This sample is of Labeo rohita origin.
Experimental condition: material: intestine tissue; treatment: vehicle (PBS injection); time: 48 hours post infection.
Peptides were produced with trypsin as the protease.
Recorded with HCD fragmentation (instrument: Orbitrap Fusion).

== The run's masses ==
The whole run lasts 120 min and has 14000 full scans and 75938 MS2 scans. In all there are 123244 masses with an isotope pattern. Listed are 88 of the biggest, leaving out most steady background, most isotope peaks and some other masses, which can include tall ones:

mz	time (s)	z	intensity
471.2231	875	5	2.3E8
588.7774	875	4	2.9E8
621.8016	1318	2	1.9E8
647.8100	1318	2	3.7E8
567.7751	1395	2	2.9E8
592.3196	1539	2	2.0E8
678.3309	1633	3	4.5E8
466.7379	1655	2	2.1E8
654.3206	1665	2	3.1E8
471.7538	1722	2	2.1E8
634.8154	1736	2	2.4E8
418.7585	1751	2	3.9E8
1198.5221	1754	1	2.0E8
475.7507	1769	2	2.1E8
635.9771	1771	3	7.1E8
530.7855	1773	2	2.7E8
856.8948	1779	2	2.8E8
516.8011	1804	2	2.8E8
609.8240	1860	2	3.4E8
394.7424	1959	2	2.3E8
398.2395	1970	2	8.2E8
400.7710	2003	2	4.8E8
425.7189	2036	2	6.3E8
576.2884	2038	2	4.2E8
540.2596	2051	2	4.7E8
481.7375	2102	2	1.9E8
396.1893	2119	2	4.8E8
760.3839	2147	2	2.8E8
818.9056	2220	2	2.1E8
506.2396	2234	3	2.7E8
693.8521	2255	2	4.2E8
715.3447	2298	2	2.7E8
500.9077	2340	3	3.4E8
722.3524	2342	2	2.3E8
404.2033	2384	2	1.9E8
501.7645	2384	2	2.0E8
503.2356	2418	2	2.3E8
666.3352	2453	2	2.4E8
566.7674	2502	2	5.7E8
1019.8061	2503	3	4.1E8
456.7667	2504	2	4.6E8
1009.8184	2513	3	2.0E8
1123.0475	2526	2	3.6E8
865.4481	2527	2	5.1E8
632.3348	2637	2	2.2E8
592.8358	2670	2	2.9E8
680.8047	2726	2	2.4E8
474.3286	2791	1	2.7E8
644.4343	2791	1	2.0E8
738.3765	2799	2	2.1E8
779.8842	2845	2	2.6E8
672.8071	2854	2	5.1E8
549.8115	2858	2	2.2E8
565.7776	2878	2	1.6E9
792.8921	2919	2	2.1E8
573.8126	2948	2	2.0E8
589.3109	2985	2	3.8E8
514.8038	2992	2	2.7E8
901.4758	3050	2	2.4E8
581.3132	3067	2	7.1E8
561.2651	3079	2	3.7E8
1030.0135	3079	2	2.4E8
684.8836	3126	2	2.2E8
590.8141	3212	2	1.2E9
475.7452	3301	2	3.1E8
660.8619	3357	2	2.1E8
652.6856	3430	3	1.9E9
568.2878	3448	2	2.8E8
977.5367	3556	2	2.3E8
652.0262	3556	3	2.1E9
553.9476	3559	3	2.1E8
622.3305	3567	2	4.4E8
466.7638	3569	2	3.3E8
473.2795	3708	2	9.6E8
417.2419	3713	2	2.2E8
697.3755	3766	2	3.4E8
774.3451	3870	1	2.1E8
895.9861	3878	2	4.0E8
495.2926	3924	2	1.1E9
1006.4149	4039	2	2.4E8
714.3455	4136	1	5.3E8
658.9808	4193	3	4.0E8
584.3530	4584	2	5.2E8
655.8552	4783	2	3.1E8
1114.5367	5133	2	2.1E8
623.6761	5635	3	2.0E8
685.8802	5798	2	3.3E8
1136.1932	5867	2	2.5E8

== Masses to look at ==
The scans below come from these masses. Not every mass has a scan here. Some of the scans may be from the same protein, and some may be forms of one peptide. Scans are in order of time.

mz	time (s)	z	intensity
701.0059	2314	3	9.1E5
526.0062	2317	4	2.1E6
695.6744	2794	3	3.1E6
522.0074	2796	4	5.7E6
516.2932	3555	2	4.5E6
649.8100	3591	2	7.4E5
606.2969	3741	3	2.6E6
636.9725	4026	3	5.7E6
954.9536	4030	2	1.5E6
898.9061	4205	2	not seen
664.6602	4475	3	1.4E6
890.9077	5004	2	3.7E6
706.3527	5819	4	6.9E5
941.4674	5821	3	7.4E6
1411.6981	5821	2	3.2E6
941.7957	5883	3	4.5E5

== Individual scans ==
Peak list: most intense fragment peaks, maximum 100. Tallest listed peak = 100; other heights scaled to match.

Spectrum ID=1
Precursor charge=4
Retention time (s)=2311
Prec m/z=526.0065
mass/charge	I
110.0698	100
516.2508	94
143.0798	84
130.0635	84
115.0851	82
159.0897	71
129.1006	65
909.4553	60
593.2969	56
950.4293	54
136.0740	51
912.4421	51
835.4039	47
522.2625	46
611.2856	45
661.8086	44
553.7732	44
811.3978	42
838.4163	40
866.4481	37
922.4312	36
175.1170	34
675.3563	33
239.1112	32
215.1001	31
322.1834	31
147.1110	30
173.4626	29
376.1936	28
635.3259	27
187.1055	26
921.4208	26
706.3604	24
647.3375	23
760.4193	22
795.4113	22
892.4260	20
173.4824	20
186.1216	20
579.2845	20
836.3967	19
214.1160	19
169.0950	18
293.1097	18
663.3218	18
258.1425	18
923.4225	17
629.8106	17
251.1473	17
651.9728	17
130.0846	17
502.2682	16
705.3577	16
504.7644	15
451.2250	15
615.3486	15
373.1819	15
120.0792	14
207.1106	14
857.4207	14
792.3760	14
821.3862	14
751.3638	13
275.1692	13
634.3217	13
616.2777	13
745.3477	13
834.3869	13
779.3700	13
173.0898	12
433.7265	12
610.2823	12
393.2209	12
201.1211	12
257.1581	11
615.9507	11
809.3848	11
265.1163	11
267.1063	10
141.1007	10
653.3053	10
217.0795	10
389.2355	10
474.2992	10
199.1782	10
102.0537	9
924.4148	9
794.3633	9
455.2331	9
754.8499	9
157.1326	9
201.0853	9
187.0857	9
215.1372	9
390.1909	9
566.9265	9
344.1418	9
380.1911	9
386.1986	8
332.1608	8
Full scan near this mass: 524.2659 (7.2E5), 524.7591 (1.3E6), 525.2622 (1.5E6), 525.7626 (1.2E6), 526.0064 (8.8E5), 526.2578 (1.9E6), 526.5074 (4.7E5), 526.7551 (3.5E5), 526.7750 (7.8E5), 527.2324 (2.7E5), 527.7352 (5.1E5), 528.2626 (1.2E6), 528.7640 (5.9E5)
Peptide matches:
* AAIHEAWTDGKEEM(ox)LQQK | near certain
Explained peaks: {"immonium E": 102.0537, "immonium H": 110.0698, "a2": 115.0851, "y1-H2O": 129.1006, "y1-NH3": 130.0846, "b2": 143.0798, "y1": 147.1110, "immonium W": 159.0897, "y2-H2O": 257.1581, "y2-NH3": 258.1425, "y2": 275.1692, "internal-AIH": 322.1834, "internal-IHE": 380.1911, "y3-NH3": 386.1986, "b7++": 390.1909, "b4": 393.2209, "internal-AIHE": 451.2250, "y8-H2O++": 516.2508, "b5": 522.2625, "y9++": 553.7732, "b15+++": 566.9265, "y10-CH4SO++": 579.2845, "b6": 593.2969, "y10++": 611.2856, "y15+++": 615.9507, "y11-CH4SO++": 629.8106, "y11-NH3++": 653.3053, "y11++": 661.8086, "y12++": 754.8499, "b7": 779.3700, "y6": 792.3760, "y7": 921.4208, "y15++": 923.4225}

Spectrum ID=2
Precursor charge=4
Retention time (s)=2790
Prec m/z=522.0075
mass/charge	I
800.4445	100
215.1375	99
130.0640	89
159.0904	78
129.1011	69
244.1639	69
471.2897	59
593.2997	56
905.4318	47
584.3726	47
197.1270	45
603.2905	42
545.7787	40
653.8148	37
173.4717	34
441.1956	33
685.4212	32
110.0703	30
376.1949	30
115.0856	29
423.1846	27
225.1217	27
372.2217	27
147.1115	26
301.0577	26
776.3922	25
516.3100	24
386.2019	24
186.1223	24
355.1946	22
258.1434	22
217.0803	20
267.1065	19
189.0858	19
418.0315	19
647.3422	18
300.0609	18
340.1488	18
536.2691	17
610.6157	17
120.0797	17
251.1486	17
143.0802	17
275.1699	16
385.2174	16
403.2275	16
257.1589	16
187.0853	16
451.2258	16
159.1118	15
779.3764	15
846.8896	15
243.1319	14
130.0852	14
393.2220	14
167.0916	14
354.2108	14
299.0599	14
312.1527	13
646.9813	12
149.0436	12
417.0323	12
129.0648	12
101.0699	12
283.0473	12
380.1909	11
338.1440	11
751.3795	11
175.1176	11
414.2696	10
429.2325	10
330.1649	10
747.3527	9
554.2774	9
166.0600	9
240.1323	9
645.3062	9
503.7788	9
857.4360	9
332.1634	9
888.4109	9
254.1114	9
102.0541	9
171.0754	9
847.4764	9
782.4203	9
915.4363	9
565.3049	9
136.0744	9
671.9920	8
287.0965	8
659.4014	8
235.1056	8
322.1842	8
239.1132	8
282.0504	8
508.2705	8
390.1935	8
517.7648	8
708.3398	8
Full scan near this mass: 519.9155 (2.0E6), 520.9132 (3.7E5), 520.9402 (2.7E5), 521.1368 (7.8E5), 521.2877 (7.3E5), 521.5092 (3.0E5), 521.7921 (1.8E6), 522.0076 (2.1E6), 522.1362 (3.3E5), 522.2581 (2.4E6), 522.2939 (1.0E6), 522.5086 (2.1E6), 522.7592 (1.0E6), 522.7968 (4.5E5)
Compared with scan 1, this peptide measures about 16.00 Da lighter. Recurring here: that scan's b2, b4, b6, b7, b7++, y1 and y2. Moved by the same mass, divided by the ion's charge: scan 1's y6 to 776.3922, y7 to 905.4318, y9++ to 545.7787, y10++ to 603.2905, y11++ to 653.8148.
Peptide matches:
* AAIHEAWTDGKEEMLQQK | near certain
Explained peaks: {"immonium Q": 101.0699, "immonium E": 102.0541, "immonium H": 110.0703, "a2": 115.0856, "y1-H2O": 129.1011, "y1-NH3": 130.0852, "b2": 143.0802, "y1": 147.1115, "immonium W": 159.0904, "y2-H2O": 257.1589, "y2-NH3": 258.1434, "y2": 275.1699, "internal-AIH": 322.1842, "internal-HEA": 338.1440, "y6-NH3++": 380.1909, "y3-H2O": 385.2174, "y3-NH3": 386.2019, "b7++": 390.1935, "b4": 393.2220, "y3": 403.2275, "internal-AIHE": 451.2258, "y4": 516.3100, "y9++": 545.7787, "a6": 565.3049, "b6": 593.2997, "y10++": 603.2905, "y15+++": 610.6157, "y11-NH3++": 645.3062, "y5": 647.3422, "y11++": 653.8148, "y17+++": 671.9920, "a7": 751.3795, "y6": 776.3922, "b7": 779.3764, "y14++": 846.8896, "y7-NH3": 888.4109, "y7": 905.4318}
Further peaks fit a co-eluting peptide: EIDTLVQPK, charge 2, m/z 521.79; its peaks: b2 243.1319, y2 244.1639, y3 372.2217, y4 471.2897, y5 584.3726, y6 685.4212, y7 800.4445

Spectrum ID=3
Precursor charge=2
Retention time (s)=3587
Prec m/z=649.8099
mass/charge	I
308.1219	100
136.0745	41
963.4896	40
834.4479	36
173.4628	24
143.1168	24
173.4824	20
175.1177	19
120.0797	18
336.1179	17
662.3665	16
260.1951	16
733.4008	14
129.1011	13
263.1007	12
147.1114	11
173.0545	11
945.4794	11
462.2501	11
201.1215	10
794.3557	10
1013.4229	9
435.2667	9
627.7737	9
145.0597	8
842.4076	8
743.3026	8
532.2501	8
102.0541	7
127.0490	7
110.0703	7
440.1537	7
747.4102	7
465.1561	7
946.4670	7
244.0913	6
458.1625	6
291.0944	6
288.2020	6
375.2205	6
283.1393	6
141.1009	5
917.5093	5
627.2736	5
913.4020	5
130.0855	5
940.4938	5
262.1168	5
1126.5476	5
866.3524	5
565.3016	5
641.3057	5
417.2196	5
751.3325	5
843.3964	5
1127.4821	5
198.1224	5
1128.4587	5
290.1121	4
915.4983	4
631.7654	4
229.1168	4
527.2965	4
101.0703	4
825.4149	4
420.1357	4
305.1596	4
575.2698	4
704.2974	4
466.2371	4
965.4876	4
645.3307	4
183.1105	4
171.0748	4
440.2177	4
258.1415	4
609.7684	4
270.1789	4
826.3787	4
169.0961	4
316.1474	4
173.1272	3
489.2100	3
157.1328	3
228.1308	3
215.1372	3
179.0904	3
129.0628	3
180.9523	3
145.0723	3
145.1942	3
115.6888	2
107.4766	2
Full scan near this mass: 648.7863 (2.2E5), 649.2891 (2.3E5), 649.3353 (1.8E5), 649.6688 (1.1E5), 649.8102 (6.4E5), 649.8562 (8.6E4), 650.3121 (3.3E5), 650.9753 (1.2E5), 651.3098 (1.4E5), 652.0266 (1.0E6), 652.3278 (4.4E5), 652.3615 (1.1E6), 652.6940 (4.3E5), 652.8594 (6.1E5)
Peptide matches:
* (cam)-DYETASLSDIK | likely
* D(cam)YETASLSDIK | long shot
The fragments leave the site open.
Explained peaks, taking the likeliest candidate: {"immonium E": 102.0541, "y1-H2O": 129.1011, "y1-NH3": 130.0855, "immonium Y": 136.0745, "a1": 145.0597, "y1": 147.1114, "b1": 173.0545, "internal-SL-CO": 173.1272, "internal-SL-H2O": 183.1105, "internal-SL": 201.1215, "internal-DI": 229.1168, "y2": 260.1951, "a2": 308.1219, "internal-LSD": 316.1474, "b2": 336.1179, "y3": 375.2205, "y4": 462.2501, "b3": 465.1561, "y6-NH3": 645.3307, "y6": 662.3665, "y7": 733.4008, "y8": 834.4479, "y9-H2O": 945.4794, "y9-NH3": 946.4670, "y9": 963.4896, "y10": 1126.5476}

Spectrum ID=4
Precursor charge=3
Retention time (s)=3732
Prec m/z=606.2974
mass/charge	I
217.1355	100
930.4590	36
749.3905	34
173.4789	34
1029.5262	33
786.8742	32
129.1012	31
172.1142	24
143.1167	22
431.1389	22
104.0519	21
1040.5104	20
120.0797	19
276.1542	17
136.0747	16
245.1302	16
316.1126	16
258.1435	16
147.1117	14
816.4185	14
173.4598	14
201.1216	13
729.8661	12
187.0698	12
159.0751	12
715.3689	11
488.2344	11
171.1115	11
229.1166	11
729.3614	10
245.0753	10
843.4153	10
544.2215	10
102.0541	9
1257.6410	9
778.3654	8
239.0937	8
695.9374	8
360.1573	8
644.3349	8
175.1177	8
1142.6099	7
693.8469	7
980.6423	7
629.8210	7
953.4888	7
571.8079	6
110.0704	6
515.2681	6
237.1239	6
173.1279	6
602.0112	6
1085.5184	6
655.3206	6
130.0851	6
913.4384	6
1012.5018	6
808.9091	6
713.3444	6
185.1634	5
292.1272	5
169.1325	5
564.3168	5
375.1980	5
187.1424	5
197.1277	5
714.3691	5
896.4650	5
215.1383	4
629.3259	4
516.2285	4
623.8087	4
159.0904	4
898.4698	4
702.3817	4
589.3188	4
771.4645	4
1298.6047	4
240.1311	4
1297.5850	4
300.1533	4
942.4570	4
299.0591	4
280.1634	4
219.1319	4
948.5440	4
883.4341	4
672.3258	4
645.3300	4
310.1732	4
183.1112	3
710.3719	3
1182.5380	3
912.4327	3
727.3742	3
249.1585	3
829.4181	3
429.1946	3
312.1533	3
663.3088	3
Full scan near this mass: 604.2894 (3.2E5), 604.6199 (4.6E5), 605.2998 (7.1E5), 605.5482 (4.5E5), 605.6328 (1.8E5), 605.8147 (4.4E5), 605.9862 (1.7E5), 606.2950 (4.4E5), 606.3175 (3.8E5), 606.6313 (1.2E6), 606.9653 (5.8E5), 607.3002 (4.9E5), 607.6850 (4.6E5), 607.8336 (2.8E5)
Peptide matches: no reliable match

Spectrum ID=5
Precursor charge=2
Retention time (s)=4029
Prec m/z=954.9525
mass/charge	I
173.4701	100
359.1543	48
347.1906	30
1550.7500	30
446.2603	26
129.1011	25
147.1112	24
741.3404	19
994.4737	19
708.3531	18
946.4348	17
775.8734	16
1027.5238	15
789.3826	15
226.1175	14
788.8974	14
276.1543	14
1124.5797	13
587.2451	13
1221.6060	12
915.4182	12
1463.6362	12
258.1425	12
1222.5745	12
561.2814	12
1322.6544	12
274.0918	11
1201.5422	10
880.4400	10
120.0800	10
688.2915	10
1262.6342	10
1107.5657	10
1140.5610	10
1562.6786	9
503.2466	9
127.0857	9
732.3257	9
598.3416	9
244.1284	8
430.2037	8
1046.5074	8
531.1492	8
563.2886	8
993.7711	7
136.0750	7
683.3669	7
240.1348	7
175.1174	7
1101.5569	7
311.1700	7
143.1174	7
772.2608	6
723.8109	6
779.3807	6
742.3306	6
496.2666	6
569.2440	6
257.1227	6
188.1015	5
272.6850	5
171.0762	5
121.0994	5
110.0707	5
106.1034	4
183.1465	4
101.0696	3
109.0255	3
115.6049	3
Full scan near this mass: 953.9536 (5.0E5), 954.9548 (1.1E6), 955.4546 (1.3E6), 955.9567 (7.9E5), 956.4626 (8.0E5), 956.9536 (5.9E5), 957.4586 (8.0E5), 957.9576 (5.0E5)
Peptide matches:
* KDDPMTNLNTAFDVAEK | near certain
Explained peaks: {"immonium F": 120.0800, "y1-H2O": 129.1011, "y1": 147.1112, "b2-H2O": 226.1175, "b2": 244.1284, "y2-H2O": 258.1425, "y2": 276.1543, "y3": 347.1906, "b3": 359.1543, "y4": 446.2603, "y5": 561.2814, "b5-H2O": 569.2440, "b5": 587.2451, "b6": 688.2915, "y6": 708.3531, "b13-NH3++": 723.8109, "b13++": 732.3257, "y14++": 775.8734, "y7": 779.3807, "y8": 880.4400, "b8": 915.4182, "parent-NH3++": 946.4348, "y9": 994.4737, "y10": 1107.5657, "b11": 1201.5422, "y11": 1221.6060, "y12": 1322.6544, "b13": 1463.6362, "y14": 1550.7500}

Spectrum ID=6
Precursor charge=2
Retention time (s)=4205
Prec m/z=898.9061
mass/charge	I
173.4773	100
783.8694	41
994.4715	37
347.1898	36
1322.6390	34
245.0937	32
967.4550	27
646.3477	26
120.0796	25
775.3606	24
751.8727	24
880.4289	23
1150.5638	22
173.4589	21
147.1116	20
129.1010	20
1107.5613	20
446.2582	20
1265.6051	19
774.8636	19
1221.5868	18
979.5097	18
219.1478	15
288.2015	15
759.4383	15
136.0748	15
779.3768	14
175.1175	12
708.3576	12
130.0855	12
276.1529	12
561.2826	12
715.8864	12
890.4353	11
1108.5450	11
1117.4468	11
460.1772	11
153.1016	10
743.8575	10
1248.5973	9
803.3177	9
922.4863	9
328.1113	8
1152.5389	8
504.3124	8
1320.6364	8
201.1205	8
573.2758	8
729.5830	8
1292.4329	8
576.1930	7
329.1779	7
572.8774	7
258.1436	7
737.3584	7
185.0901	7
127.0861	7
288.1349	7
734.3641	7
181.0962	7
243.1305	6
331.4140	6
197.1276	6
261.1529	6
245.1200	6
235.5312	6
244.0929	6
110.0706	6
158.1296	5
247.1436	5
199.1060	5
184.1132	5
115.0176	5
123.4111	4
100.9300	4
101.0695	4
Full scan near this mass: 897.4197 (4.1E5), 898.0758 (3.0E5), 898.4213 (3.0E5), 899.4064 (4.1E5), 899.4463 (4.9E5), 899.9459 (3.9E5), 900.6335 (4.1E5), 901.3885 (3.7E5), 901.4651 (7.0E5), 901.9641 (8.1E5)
Compared with scan 5, this peptide measures about 112.09 Da lighter. Shared peaks include that scan's y3, y4, y5, y6, y8, y9, y10 and y12. Shifted by that mass: that scan's b6 to 576.1930 (b5 here), b8 to 803.3177 (b7 here).
Peptide matches:
* DDPM(ox)TNLNTAFDVAEK | near certain
Explained peaks: {"immonium F": 120.0796, "y1-H2O": 129.1010, "y1-NH3": 130.0855, "y1": 147.1116, "y2-H2O": 258.1436, "y2": 276.1529, "b3": 328.1113, "y3-H2O": 329.1779, "y3": 347.1898, "y4": 446.2582, "y5": 561.2826, "b5": 576.1930, "y6": 708.3576, "y14-CH4SO++": 751.8727, "y14-H2O++": 774.8636, "y14-NH3++": 775.3606, "y14++": 783.8694, "b7": 803.3177, "y8": 880.4289, "y9": 994.4715, "y10": 1107.5613, "y12": 1322.6390}

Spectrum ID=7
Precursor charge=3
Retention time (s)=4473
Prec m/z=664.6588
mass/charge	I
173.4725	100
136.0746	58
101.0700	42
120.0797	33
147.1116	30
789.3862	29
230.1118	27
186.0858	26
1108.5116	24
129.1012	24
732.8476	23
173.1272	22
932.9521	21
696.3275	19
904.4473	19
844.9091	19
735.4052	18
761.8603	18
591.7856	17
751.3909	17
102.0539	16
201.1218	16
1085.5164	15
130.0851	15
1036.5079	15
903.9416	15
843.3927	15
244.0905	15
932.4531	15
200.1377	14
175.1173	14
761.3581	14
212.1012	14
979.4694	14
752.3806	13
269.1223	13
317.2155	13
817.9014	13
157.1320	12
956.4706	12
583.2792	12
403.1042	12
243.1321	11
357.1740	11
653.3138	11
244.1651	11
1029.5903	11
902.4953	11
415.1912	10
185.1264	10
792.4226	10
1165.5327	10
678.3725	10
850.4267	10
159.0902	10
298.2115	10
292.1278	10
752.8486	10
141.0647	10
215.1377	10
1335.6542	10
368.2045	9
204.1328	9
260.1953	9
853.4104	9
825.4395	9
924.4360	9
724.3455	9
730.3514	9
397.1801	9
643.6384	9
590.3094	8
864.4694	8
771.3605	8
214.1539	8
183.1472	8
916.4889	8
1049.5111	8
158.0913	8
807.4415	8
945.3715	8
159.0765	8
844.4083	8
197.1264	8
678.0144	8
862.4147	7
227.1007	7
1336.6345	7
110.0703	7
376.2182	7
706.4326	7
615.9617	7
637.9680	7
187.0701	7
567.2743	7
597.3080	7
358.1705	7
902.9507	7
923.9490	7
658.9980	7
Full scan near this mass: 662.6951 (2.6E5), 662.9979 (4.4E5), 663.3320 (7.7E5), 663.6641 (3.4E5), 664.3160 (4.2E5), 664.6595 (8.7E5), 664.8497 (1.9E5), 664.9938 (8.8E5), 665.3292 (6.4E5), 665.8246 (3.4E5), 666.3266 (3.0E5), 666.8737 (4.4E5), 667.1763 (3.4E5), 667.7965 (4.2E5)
Peptide matches:
* (cam)-AGTQIENIEEDFRDGLK | very likely
Explained peaks: {"a1": 101.0700, "immonium E": 102.0539, "immonium F": 120.0797, "y1-H2O": 129.1012, "y1-NH3": 130.0851, "y1": 147.1116, "a2": 158.0913, "b2": 186.0858, "y2": 260.1953, "b3-H2O": 269.1223, "y3": 317.2155, "internal-IEN": 357.1740, "y6++": 368.2045, "b4-H2O": 397.1801, "b4": 415.1912, "y12-NH3++": 724.3455, "y12++": 732.8476, "y6": 735.4052, "b7": 771.3605, "y13++": 789.3862, "y14-H2O++": 844.4083, "y14-NH3++": 844.9091, "y7": 850.4267, "y14++": 853.4104, "y15++": 903.9416, "y15++ iso1": 904.4473, "y16-NH3++": 923.9490, "y16++": 932.4531, "y16++ iso1": 932.9521, "y8": 979.4694, "y9": 1108.5116, "y11": 1335.6542}

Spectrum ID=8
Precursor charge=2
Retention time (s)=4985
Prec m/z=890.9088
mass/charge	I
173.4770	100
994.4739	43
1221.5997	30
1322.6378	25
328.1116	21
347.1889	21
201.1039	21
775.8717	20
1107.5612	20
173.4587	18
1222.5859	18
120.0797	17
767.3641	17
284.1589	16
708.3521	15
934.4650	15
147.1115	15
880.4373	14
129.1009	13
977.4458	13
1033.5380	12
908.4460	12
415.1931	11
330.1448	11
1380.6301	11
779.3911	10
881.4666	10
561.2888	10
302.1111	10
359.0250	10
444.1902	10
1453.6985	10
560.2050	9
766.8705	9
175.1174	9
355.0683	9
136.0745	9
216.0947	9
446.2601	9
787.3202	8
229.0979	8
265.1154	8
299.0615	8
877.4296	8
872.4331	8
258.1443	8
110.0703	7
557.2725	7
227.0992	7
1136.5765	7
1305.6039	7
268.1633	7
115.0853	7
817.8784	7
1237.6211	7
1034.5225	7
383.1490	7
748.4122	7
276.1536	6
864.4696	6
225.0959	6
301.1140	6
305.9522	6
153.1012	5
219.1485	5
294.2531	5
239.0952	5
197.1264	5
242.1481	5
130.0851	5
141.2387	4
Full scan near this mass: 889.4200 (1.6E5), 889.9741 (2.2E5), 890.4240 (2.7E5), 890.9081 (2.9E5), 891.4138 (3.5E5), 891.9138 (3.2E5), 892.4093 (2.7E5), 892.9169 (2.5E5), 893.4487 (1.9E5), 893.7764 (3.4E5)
Compared with scan 6, this peptide measures about 15.99 Da lighter. Shared peaks include that scan's y3, y4, y5, y6, y8, y9, y10 and y12. Moved by the same mass, divided by the ion's charge: scan 6's b5 to 560.2050, b7 to 787.3202, y14++ to 775.8717.
Peptide matches:
* DDPMTNLNTAFDVAEK | near certain
Explained peaks: {"immonium F": 120.0797, "y1-H2O": 129.1009, "y1-NH3": 130.0851, "y1": 147.1115, "internal-PM-CO": 201.1039, "internal-TN": 216.0947, "internal-PM": 229.0979, "y2-H2O": 258.1443, "y2": 276.1536, "b3": 328.1116, "internal-PMT": 330.1448, "y3": 347.1889, "internal-PMTN": 444.1902, "y4": 446.2601, "internal-PMTNL": 557.2725, "b5": 560.2050, "y5": 561.2888, "y6": 708.3521, "y14-H2O++": 766.8705, "y14-NH3++": 767.3641, "y14++": 775.8717, "y7": 779.3911, "b7": 787.3202, "y8": 880.4373, "y9-NH3": 977.4458, "y9": 994.4739, "y10": 1107.5612, "y11": 1221.5997, "y12-NH3": 1305.6039, "y12": 1322.6378, "y13": 1453.6985}

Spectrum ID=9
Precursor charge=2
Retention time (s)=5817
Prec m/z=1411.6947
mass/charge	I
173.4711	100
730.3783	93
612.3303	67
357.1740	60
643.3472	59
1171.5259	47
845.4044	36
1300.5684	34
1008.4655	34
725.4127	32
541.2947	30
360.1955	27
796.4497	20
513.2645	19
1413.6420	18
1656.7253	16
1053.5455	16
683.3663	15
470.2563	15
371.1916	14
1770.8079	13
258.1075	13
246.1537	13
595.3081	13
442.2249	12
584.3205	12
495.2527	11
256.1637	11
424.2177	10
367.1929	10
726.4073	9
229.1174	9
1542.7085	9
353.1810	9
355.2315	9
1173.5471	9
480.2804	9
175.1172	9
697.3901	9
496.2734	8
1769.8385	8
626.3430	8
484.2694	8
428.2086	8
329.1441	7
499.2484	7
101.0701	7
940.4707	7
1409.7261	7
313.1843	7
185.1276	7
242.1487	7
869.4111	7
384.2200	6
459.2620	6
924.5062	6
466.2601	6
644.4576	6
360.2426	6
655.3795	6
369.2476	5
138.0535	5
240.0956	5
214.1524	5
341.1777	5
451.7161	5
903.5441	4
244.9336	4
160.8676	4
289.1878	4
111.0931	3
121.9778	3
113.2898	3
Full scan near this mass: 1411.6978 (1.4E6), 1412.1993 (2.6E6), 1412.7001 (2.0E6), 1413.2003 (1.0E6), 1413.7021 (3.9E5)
Peptide matches:
* VEQIAAIAQELNELEYYDSPSVNAR | near certain
Explained peaks: {"immonium Q": 101.0701, "y1": 175.1172, "internal-IA": 185.1276, "internal-QI-CO": 214.1524, "b2": 229.1174, "internal-EQ-H2O": 240.0956, "internal-QI": 242.1487, "y2": 246.1537, "internal-IAA": 256.1637, "internal-EQ": 258.1075, "internal-QIA": 313.1843, "internal-AQE": 329.1441, "internal-EQI-H2O": 353.1810, "b3": 357.1740, "y3": 360.1955, "internal-IAAI": 369.2476, "internal-EQI": 371.1916, "internal-QIAA": 384.2200, "internal-EQIA": 442.2249, "y4": 459.2620, "b4": 470.2563, "b5": 541.2947, "b6-NH3": 595.3081, "b6": 612.3303, "y6": 643.3472, "b7": 725.4127, "y7": 730.3783, "b8": 796.4497, "y8": 845.4044, "b9": 924.5062, "y9": 1008.4655, "b10": 1053.5455, "y10": 1171.5259, "y11": 1300.5684, "b13": 1409.7261, "y12": 1413.6420, "y14": 1656.7253}

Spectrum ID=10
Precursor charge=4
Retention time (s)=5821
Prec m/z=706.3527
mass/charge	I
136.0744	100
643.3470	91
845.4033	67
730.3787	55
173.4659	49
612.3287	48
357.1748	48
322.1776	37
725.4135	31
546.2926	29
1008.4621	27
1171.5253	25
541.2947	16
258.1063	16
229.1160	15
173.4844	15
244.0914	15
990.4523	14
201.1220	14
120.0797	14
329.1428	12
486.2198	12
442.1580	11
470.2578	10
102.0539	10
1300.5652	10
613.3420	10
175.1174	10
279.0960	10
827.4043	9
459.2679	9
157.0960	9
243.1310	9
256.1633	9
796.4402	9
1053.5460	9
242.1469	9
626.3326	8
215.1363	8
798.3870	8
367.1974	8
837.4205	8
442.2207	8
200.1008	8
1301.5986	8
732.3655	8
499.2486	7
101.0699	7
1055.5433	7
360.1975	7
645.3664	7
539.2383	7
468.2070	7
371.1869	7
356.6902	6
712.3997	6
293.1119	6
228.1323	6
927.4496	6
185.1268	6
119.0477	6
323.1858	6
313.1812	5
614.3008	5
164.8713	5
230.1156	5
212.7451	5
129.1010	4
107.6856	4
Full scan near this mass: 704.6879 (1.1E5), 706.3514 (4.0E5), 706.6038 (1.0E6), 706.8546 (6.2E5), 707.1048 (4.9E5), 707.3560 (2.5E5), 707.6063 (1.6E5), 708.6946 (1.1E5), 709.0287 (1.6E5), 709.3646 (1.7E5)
Same neutral mass as scan 9, at another charge and at about the same time. The peaks in common include scan 9's y3, y4, y6, y7, y8, y9, y10 and y11.
Peptide matches:
* VEQIAAIAQELNELEYYDSPSVNAR | near certain
Explained peaks: {"immonium Q": 101.0699, "immonium E": 102.0539, "immonium Y": 136.0744, "y1": 175.1174, "internal-IA": 185.1268, "internal-AQ": 200.1008, "a2": 201.1220, "internal-EL-CO": 215.1363, "internal-LN": 228.1323, "b2": 229.1160, "internal-QI": 242.1469, "internal-EL": 243.1310, "internal-NE": 244.0914, "internal-IAA": 256.1633, "internal-EQ": 258.1063, "internal-YD": 279.0960, "internal-EY": 293.1119, "y6++": 322.1776, "internal-AQE": 329.1428, "y7-H2O++": 356.6902, "b3": 357.1748, "y3": 360.1975, "internal-EQI": 371.1869, "internal-YYD": 442.1580, "y4": 459.2679, "b4": 470.2578, "b5": 541.2947, "y5": 546.2926, "b6": 612.3287, "y6": 643.3470, "b7": 725.4135, "y7": 730.3787, "b8": 796.4402, "y8-H2O": 827.4043, "y8": 845.4033, "y9-H2O": 990.4523, "y9": 1008.4621, "b10": 1053.5460, "y10": 1171.5253, "y11": 1300.5652}

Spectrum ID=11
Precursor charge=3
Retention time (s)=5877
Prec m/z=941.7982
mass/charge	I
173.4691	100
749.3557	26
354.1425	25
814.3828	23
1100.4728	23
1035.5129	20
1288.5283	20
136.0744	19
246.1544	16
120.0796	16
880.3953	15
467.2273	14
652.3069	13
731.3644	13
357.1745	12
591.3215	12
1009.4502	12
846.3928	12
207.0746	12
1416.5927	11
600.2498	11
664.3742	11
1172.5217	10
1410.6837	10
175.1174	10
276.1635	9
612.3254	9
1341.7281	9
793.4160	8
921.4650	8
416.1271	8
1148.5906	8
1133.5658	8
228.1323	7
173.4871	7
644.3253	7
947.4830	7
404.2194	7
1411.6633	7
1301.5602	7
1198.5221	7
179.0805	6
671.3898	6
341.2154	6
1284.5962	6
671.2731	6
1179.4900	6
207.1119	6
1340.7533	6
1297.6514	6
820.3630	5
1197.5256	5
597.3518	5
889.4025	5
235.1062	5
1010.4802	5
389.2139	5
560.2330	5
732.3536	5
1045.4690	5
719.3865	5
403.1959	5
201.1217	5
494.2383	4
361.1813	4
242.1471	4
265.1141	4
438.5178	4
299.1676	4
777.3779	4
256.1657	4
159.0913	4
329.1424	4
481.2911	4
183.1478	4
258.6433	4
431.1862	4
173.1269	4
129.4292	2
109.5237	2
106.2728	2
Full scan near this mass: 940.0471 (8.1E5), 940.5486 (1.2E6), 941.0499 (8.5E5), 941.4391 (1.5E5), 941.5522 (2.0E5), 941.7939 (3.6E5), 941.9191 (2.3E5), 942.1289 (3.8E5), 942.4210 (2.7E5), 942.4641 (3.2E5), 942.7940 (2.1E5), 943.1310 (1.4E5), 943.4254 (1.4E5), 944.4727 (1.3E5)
Against scan 10, the neutral mass is about 0.99 Da heavier. Shared peaks include scan 10's b3, b6 and y1. Moved by the same mass: that scan's y3 to 361.1813, y6 to 644.3253, y7 to 731.3644, y8 to 846.3928, y9 to 1009.4502.
Peptide matches:
* VEQIAAIAQELNELEYYDSPSVN(deam)AR | very likely
Explained peaks: {"immonium Y": 136.0744, "y1": 175.1174, "a2": 201.1217, "y2": 246.1544, "b3": 357.1745, "y3": 361.1813, "b6": 612.3254, "y6": 644.3253, "y7": 731.3644, "y14-H2O++": 820.3630, "y8": 846.3928, "y9": 1009.4502, "y10": 1172.5217, "y11": 1301.5602}

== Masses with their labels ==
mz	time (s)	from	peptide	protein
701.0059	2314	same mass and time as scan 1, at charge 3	AAIHEAWTDGKEEM(ox)LQQK	Alpha-actinin-1 (A0ABQ8M520)
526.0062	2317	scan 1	AAIHEAWTDGKEEM(ox)LQQK	Alpha-actinin-1 (A0ABQ8M520)
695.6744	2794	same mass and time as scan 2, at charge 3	AAIHEAWTDGKEEMLQQK	Alpha-actinin-1 (A0ABQ8M520)
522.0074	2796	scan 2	AAIHEAWTDGKEEMLQQK	Alpha-actinin-1 (A0ABQ8M520)
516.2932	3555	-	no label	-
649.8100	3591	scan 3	(cam)-DYETASLSDIK (site uncertain)	Alpha-actinin-1 (A0ABQ8M520)
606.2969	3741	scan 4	no label	-
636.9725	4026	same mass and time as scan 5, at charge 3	KDDPMTNLNTAFDVAEK	Alpha-actinin-1 (A0ABQ8M520)
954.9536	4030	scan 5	KDDPMTNLNTAFDVAEK	Alpha-actinin-1 (A0ABQ8M520)
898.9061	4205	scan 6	DDPM(ox)TNLNTAFDVAEK	Alpha-actinin-1 (A0ABQ8M520)
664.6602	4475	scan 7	(cam)-AGTQIENIEEDFRDGLK	Alpha-actinin-1 (A0ABQ8M520)
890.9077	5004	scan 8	DDPMTNLNTAFDVAEK	Alpha-actinin-1 (A0ABQ8M520)
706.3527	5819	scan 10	VEQIAAIAQELNELEYYDSPSVNAR	Alpha-actinin-1 (A0ABQ8M520)
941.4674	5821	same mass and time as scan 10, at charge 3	VEQIAAIAQELNELEYYDSPSVNAR	Alpha-actinin-1 (A0ABQ8M520)
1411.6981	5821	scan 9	VEQIAAIAQELNELEYYDSPSVNAR	Alpha-actinin-1 (A0ABQ8M520)
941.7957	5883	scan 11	VEQIAAIAQELNELEYYDSPSVN(deam)AR	Alpha-actinin-1 (A0ABQ8M520)

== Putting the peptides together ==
- Scans 1, 2, 3, 5, 6, 7, 8, 9, 10 and 11: 6 peptides of Alpha-actinin-1 (H4Q32_009431, A0ABQ8M520). These scans cover residues 51-67, 201-217, 463-491 and 511-535 of its 1034 residues.